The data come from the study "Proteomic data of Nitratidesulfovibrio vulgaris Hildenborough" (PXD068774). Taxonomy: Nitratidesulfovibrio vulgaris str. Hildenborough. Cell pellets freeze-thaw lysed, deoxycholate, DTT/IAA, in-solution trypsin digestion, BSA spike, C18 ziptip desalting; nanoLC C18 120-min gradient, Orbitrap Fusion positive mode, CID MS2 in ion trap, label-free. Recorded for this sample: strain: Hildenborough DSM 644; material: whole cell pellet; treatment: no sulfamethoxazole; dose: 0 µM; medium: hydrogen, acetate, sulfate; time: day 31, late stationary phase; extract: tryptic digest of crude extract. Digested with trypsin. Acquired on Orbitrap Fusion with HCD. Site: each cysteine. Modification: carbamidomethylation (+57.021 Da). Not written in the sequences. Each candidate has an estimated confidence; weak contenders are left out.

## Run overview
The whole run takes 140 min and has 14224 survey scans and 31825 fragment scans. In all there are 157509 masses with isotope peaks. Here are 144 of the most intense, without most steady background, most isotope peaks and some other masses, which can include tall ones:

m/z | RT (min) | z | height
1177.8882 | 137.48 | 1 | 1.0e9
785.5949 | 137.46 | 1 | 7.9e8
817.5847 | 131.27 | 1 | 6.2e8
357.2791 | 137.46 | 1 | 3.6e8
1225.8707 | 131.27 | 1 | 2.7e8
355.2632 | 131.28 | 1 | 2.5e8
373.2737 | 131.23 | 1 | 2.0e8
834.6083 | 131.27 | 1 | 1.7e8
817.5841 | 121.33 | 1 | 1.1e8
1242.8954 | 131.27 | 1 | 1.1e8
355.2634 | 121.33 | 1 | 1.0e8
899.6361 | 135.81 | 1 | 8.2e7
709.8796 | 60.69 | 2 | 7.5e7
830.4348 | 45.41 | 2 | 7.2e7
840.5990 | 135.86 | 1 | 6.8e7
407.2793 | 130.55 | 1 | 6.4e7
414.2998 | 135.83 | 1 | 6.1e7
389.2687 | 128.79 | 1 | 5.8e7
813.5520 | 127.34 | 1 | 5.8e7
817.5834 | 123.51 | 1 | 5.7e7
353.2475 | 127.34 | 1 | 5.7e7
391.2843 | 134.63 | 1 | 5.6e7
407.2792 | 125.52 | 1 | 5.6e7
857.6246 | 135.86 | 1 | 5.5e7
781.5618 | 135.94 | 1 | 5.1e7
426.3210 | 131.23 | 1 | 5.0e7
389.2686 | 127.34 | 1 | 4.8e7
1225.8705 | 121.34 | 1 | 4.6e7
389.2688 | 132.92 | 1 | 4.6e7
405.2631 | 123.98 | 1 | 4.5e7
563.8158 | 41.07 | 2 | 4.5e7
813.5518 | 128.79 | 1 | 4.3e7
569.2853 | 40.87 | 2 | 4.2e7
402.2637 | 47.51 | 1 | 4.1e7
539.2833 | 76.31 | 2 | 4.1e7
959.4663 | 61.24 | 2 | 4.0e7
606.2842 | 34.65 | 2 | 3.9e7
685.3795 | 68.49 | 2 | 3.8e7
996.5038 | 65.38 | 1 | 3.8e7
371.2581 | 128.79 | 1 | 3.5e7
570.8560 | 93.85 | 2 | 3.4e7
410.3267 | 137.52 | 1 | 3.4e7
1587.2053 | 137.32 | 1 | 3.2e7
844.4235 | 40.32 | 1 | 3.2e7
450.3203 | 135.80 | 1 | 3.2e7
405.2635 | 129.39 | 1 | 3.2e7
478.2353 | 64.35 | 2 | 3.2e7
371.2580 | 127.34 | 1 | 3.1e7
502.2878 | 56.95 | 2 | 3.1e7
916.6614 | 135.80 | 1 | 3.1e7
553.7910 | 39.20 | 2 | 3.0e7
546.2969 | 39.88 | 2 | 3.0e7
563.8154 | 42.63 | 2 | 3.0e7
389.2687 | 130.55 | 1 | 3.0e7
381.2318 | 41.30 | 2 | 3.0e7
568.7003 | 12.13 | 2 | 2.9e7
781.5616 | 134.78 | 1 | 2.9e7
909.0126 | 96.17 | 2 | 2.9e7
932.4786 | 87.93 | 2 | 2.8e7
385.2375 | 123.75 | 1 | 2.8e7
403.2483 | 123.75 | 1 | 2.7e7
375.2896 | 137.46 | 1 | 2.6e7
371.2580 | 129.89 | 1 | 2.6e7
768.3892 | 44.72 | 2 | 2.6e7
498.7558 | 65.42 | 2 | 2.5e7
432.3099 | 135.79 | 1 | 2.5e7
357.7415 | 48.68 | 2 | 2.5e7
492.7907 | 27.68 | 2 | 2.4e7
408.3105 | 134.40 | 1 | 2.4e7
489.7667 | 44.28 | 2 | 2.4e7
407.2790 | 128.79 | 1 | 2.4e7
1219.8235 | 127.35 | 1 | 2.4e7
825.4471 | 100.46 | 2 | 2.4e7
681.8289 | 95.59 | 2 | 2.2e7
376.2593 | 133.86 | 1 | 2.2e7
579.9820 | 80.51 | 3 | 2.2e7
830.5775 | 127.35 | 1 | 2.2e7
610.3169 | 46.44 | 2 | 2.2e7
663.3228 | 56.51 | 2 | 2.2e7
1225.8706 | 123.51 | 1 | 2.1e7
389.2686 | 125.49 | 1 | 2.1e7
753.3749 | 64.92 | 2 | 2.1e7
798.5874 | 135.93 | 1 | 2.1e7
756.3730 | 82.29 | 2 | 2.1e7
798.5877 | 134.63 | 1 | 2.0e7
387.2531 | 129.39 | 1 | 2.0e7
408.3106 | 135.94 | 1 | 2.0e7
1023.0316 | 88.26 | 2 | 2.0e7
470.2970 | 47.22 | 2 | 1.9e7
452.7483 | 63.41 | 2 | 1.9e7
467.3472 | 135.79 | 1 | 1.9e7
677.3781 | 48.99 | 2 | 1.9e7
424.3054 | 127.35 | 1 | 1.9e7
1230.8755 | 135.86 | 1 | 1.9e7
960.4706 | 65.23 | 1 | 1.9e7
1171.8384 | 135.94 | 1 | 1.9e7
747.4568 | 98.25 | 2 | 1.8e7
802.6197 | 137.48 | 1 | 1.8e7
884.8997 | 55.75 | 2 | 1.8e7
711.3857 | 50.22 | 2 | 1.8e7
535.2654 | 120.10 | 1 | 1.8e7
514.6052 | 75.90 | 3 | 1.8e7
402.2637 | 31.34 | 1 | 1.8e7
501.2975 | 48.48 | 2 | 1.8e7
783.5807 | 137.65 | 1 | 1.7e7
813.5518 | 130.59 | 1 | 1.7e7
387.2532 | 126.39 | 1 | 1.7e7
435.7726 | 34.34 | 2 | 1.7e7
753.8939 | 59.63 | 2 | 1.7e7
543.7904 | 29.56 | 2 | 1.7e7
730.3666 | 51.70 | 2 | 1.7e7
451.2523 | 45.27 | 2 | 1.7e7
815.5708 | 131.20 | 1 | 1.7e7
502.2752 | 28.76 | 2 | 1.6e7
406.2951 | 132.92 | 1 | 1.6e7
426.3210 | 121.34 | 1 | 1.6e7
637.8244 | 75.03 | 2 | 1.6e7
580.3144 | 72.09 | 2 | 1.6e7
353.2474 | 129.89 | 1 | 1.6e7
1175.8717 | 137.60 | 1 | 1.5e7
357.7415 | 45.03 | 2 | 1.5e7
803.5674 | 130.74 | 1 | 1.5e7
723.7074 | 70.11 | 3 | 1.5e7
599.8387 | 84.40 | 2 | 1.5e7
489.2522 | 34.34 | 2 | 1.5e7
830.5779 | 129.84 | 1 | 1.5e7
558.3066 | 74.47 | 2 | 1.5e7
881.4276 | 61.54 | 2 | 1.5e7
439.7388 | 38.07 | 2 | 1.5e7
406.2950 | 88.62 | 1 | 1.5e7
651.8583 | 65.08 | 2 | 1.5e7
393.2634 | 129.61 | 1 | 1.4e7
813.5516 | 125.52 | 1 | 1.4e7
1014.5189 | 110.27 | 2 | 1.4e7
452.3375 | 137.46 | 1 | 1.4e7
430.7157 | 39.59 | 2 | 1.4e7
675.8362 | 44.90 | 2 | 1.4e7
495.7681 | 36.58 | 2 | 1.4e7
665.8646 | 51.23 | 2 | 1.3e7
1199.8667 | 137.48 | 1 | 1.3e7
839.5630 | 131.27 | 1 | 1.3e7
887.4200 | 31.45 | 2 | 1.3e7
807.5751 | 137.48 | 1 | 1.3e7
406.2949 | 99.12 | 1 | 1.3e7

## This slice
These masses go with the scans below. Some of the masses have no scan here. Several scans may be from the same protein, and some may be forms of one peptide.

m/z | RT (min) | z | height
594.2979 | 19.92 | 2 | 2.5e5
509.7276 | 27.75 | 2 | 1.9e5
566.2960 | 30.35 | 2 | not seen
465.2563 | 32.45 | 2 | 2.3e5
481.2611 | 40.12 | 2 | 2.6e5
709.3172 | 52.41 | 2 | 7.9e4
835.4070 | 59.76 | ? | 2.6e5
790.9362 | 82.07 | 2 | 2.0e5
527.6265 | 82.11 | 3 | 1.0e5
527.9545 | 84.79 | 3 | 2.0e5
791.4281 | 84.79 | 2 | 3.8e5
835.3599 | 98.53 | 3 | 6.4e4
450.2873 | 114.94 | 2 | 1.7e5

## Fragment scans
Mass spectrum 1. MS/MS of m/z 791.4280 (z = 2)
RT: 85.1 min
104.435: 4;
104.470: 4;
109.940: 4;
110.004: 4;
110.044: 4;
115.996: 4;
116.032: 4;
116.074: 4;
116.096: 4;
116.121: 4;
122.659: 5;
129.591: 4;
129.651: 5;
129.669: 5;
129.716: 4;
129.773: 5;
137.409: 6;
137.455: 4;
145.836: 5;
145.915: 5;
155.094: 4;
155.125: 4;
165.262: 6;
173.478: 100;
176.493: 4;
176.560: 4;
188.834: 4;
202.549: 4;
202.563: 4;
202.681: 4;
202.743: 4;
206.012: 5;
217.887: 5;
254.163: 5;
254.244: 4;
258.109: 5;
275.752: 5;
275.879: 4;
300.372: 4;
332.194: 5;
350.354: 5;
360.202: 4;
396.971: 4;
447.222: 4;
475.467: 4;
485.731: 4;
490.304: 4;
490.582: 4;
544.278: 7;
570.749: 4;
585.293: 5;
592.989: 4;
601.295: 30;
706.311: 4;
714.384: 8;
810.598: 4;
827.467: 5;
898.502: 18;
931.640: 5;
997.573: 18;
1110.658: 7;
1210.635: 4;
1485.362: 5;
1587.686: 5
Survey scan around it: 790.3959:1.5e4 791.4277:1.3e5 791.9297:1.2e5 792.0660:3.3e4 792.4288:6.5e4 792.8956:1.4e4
ID: VDAGEIVALIGPN(+0.98)GAGK (high)
Interpreted peaks: [(332.194, "y4"), (447.222, "y5"), (544.278, "y6"), (601.295, "y7"), (714.384, "y8"), (827.467, "y9"), (898.502, "y10"), (997.573, "y11"), (1110.658, "y12"), (585.293, "b6"), (258.109, "int(AGE)")]

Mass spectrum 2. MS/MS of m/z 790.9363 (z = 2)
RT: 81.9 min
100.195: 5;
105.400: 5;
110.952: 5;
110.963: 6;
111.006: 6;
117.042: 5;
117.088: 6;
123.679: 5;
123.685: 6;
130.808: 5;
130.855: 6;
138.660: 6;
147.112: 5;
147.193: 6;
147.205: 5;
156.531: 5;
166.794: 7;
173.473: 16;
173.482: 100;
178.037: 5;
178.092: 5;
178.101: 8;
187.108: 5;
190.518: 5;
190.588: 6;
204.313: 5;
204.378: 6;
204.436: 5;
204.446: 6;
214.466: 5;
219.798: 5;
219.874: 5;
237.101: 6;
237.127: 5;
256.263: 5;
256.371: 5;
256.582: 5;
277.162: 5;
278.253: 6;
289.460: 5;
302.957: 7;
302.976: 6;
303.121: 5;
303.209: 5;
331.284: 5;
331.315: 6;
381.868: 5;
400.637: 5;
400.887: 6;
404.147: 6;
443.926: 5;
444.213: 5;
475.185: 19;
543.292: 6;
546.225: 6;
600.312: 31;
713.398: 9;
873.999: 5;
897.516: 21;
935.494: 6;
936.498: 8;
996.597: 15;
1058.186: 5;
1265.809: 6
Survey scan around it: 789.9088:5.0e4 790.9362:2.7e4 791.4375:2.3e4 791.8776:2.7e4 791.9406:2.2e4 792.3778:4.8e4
Compared with scan 1, the neutral mass is about 0.98 Da lighter. Shifted by that mass: that scan's y6 to 543.292, y7 to 600.312, y8 to 713.398, y10 to 897.516, y11 to 996.597.
ID: VDAGEIVALIGPNGAGK (fairly high)
Interpreted peaks: [(147.112, "y1"), (543.292, "y6"), (600.312, "y7"), (713.398, "y8"), (897.516, "y10"), (996.597, "y11"), (187.108, "a2")]

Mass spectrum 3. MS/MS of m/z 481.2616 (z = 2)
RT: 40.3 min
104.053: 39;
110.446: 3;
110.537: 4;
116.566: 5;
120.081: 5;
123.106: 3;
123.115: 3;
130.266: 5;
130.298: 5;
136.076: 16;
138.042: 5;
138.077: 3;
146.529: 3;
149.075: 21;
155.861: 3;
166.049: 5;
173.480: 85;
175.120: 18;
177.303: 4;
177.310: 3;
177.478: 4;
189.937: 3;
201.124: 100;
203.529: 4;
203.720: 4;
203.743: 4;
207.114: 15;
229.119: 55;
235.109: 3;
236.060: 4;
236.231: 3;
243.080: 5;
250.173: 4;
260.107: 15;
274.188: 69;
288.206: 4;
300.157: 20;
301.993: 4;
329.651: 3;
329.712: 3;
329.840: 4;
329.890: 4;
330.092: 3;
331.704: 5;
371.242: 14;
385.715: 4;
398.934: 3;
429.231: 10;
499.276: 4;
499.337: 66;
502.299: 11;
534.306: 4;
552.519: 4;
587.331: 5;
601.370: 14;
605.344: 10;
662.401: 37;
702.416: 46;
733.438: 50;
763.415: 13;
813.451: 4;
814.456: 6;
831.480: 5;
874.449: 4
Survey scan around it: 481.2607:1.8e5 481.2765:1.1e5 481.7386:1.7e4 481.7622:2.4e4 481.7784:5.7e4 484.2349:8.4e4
ID: MQTVLDVR (medium)
Interpreted peaks: [(175.120, "y1"), (274.188, "y2"), (502.299, "y4"), (601.370, "y5"), (702.416, "y6"), (260.107, "b2"), (813.451, "y7-17"), (243.080, "b2-17"), (104.053, "imm. M")]

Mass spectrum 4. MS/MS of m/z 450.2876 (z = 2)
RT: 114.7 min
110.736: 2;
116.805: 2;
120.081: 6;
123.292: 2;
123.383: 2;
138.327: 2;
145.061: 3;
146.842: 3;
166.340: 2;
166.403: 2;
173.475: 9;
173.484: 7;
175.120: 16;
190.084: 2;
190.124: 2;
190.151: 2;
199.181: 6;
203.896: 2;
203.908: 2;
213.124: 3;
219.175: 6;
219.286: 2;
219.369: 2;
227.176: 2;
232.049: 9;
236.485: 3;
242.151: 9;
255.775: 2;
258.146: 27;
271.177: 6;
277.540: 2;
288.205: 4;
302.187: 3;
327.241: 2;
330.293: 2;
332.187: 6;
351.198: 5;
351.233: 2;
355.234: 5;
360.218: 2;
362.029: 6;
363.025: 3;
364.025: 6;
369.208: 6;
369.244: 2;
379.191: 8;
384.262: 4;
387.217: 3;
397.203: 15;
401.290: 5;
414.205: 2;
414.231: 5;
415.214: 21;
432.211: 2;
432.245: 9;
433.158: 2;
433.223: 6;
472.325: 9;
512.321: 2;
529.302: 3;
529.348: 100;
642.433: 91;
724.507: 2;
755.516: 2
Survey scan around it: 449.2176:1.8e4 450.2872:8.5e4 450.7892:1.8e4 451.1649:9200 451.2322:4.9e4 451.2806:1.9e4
ID: SGILGALLR (high)
Interpreted peaks: [(175.120, "y1"), (288.205, "y2"), (401.290, "y3"), (472.325, "y4"), (529.348, "y5"), (642.433, "y6"), (755.516, "y7"), (145.061, "b2"), (258.146, "b3"), (271.177, "y2-17"), (384.262, "y3-17"), (512.321, "y5-17"), (199.181, "int(IL-28)"), (227.176, "int(IL)"), (242.151, "int(LGA)"), (355.234, "int(ILGA)")]

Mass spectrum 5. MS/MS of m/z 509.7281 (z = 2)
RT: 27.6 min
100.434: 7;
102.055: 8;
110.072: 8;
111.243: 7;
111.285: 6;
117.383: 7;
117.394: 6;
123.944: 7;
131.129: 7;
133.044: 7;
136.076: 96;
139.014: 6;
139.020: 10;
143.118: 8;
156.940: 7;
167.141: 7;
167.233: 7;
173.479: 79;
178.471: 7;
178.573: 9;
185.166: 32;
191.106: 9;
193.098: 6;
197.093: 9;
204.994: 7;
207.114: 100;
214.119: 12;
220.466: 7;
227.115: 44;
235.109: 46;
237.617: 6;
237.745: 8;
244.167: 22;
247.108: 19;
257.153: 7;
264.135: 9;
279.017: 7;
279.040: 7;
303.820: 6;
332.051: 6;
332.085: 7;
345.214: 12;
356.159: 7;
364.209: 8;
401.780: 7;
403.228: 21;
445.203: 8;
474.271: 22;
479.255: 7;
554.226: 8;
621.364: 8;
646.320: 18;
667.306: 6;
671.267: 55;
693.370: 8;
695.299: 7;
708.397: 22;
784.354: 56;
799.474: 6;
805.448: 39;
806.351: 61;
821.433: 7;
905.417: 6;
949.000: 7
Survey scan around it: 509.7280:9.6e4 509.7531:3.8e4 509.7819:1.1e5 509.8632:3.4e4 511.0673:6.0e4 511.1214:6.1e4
ID: AYLGEEEHA (high)
Interpreted peaks: [(227.115, "y2"), (356.159, "y3"), (671.267, "y6"), (784.354, "y7"), (235.109, "b2"), (207.114, "a2"), (102.055, "imm. E"), (110.072, "imm. H"), (136.076, "imm. Y")]

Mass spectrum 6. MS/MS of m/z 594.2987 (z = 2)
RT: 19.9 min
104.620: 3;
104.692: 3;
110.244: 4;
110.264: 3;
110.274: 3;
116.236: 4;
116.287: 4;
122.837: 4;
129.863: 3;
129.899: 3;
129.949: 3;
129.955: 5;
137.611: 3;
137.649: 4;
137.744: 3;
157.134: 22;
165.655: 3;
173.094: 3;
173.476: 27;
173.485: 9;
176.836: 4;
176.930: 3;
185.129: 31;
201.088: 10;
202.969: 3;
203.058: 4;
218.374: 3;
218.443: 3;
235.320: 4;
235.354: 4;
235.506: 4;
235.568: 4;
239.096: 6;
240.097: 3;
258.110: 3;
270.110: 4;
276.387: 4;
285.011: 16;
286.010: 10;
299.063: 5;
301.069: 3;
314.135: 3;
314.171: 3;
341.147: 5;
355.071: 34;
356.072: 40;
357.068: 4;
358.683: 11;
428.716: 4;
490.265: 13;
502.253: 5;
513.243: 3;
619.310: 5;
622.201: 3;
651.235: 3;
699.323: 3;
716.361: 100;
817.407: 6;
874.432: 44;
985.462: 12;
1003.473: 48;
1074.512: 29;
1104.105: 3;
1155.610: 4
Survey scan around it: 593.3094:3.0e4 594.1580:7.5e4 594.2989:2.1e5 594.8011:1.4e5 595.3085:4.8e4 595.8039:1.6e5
ID: IAEGTPEEVSR (high)
Interpreted peaks: [(490.265, "y4"), (619.310, "y5"), (716.361, "y6"), (358.683, "y6(2+)"), (817.407, "y7"), (874.432, "y8"), (1003.473, "y9"), (1074.512, "y10"), (185.129, "b2"), (314.171, "b3"), (428.716, "y8-18(2+)"), (985.462, "y9-18"), (157.134, "a2"), (173.094, "int(AE-28)"), (201.088, "int(AE)"), (240.097, "int(AEG-18)"), (258.110, "int(AEG)")]

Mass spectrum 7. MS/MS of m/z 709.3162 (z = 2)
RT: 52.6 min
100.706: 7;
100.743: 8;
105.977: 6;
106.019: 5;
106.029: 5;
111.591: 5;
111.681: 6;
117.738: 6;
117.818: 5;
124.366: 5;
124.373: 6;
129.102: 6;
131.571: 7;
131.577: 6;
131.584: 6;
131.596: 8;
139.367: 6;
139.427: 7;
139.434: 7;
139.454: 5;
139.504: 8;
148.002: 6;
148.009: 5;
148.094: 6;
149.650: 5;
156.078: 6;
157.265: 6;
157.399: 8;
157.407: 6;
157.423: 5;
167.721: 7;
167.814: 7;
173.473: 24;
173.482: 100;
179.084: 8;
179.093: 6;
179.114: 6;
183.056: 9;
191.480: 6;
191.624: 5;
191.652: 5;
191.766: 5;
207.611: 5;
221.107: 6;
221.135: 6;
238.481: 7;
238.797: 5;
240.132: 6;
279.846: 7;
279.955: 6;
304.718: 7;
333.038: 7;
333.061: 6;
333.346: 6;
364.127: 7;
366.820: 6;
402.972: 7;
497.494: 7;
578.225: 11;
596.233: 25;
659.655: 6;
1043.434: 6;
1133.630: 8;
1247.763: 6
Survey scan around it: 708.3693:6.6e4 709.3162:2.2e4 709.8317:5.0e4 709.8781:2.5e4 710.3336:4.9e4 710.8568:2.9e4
ID: unassigned

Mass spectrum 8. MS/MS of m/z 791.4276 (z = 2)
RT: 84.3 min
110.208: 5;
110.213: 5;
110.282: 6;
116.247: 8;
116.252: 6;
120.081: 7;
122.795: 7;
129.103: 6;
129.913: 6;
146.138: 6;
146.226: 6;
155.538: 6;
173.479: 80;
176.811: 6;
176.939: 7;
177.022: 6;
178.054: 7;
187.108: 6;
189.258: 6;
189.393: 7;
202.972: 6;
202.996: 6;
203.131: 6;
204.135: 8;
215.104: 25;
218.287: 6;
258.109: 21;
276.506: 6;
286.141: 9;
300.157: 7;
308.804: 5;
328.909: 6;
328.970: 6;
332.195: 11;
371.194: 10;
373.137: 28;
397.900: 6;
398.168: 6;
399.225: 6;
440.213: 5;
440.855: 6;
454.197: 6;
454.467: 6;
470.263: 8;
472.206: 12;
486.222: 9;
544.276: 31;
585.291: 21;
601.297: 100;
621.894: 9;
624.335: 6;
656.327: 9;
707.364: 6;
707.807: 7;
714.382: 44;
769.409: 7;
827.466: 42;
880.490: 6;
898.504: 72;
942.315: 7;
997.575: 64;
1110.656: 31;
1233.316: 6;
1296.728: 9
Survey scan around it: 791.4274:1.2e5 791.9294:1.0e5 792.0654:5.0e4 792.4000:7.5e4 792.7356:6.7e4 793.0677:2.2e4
The same precursor as scan 1. The peaks in common include that scan's y4, y6, y7, y8, y9, y10, y11 and y12.
ID: VDAGEIVALIGPN(+0.98)GAGK (fairly high)
Interpreted peaks: [(204.135, "y2"), (332.195, "y4"), (544.276, "y6"), (601.297, "y7"), (714.382, "y8"), (827.466, "y9"), (898.504, "y10"), (997.575, "y11"), (1110.656, "y12"), (1296.728, "y14"), (215.104, "b2"), (286.141, "b3"), (472.206, "b5"), (585.291, "b6"), (129.103, "y1-18"), (454.197, "b5-18"), (187.108, "a2"), (258.109, "int(AGE)"), (300.157, "int(GEI)"), (371.194, "int(AGEI)"), (373.137, "int(DAGE)"), (398.168, "int(PN(+0.98)GAG)"), (399.225, "int(GEIV)")]

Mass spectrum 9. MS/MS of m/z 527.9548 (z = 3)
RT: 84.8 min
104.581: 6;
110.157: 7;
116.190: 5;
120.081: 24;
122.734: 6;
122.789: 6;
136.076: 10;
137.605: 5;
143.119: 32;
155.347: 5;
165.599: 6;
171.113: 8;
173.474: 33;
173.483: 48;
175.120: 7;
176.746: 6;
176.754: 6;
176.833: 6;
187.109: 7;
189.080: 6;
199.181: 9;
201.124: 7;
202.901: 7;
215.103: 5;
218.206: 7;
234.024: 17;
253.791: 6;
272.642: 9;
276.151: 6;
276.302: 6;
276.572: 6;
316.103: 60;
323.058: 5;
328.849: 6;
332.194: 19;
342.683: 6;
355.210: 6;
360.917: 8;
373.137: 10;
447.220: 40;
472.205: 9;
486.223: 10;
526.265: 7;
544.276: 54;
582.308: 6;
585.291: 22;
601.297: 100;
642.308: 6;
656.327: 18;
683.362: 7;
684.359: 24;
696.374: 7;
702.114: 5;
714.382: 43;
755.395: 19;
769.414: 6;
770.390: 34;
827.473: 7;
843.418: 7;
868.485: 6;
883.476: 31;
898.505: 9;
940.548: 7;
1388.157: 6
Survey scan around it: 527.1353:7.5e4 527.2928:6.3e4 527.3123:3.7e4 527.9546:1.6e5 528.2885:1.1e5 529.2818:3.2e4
Same neutral mass as scan 1, in a different charge state and at about the same time. The peaks in common include scan 1's b6, y4, y5, y6, y7, y8, y9 and y10.
ID: VDAGEIVALIGPN(+0.98)GAGK (high)
Interpreted peaks: [(332.194, "y4"), (447.220, "y5"), (544.276, "y6"), (272.642, "y6(2+)"), (601.297, "y7"), (714.382, "y8"), (827.473, "y9"), (898.505, "y10"), (215.103, "b2"), (472.205, "b5"), (585.291, "b6"), (684.359, "b7"), (755.395, "b8"), (868.485, "b9"), (187.109, "a2"), (143.119, "int(VA-28)"), (171.113, "int(VA)"), (373.137, "int(DAGE)")]

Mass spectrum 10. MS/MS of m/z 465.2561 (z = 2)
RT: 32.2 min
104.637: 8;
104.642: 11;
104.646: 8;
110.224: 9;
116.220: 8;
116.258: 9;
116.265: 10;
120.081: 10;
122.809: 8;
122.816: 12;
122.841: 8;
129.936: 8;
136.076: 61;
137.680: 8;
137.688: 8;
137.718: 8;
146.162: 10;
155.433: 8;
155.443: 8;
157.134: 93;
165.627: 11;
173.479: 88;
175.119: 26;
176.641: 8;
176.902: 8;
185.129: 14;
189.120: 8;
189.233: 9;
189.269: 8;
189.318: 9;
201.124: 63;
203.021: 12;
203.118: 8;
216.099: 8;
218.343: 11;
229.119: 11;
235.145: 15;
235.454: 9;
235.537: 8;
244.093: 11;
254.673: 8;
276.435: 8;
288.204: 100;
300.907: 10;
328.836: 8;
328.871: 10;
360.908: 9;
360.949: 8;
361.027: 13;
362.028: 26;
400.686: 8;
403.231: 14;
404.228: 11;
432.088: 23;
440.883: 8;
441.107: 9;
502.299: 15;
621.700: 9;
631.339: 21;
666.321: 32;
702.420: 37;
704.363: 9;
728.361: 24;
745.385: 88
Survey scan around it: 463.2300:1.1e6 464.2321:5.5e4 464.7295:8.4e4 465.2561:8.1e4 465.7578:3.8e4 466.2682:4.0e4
ID: ALNEVDLR (high)
Interpreted peaks: [(175.119, "y1"), (288.204, "y2"), (403.231, "y3"), (502.299, "y4"), (631.339, "y5"), (745.385, "y6"), (185.129, "b2"), (728.361, "y6-17"), (157.134, "a2")]

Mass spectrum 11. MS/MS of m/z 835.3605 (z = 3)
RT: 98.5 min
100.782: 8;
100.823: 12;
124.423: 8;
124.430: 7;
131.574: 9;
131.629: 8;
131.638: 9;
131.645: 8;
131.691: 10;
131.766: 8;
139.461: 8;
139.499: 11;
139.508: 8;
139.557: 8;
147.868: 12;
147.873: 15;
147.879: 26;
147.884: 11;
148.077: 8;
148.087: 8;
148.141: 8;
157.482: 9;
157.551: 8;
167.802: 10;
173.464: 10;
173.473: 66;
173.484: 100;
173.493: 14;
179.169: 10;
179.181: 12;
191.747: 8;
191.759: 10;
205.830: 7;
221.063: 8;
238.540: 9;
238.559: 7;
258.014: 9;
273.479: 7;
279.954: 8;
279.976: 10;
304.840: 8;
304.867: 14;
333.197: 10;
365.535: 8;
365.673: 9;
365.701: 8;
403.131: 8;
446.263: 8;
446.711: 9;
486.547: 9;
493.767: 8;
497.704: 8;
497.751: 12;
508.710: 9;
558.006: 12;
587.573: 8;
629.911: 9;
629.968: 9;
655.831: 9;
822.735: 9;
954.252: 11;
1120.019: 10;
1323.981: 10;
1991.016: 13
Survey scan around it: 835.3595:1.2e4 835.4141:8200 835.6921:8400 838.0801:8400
ID: no peptide assigned

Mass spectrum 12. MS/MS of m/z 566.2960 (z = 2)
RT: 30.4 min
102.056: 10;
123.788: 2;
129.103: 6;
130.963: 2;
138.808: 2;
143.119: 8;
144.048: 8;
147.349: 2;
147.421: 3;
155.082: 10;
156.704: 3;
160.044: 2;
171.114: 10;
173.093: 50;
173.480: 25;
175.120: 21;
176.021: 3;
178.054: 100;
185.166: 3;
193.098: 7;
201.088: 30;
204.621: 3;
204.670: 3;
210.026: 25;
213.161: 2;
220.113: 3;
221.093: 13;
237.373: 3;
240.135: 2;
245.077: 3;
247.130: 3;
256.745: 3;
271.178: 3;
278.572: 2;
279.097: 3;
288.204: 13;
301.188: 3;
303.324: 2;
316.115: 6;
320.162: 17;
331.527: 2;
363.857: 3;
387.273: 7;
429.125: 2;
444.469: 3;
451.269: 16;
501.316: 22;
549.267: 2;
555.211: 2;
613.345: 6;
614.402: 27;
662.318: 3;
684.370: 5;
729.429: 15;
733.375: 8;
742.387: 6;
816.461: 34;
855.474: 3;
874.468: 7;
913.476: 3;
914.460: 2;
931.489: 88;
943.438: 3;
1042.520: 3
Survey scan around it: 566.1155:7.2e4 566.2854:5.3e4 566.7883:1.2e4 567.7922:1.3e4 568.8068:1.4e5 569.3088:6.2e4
ID: unidentified

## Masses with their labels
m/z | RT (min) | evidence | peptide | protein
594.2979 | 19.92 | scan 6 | IAEGTPEEVSR | High-affinity branched-chain amino acid ABC transporter, ATP binding protein (Q72EM7)
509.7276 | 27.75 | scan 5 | AYLGEEEHA | High-affinity branched-chain amino acid ABC transporter, ATP binding protein (Q72EM7)
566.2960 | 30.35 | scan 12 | not assigned | -
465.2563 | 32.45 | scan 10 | ALNEVDLR | High-affinity branched-chain amino acid ABC transporter, ATP binding protein (Q72EM7)
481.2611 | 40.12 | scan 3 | MQTVLDVR (uncertain) | High-affinity branched-chain amino acid ABC transporter, ATP binding protein (Q72EM7), if the peptide is right
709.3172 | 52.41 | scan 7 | not assigned | -
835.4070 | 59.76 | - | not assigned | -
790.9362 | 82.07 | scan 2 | VDAGEIVALIGPNGAGK | High-affinity branched-chain amino acid ABC transporter, ATP binding protein (Q72EM7)
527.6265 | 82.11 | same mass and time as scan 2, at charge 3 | VDAGEIVALIGPNGAGK | High-affinity branched-chain amino acid ABC transporter, ATP binding protein (Q72EM7)
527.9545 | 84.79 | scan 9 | VDAGEIVALIGPN(+0.98)GAGK | High-affinity branched-chain amino acid ABC transporter, ATP binding protein (Q72EM7)
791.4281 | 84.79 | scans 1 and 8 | VDAGEIVALIGPN(+0.98)GAGK | High-affinity branched-chain amino acid ABC transporter, ATP binding protein (Q72EM7)
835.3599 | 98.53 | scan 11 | not assigned | -
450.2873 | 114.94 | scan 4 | SGILGALLR | High-affinity branched-chain amino acid ABC transporter, ATP binding protein (Q72EM7)

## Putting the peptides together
- Scans 1, 2, 4, 5, 6, 8, 9 and 10: 5 peptides of High-affinity branched-chain amino acid ABC transporter, ATP binding protein (DVU_0550, Q72EM7). These scans cover residues 19-43, 115-123, 237-247 and 254-262 of its 262 residues. Scan 3 may belong here too.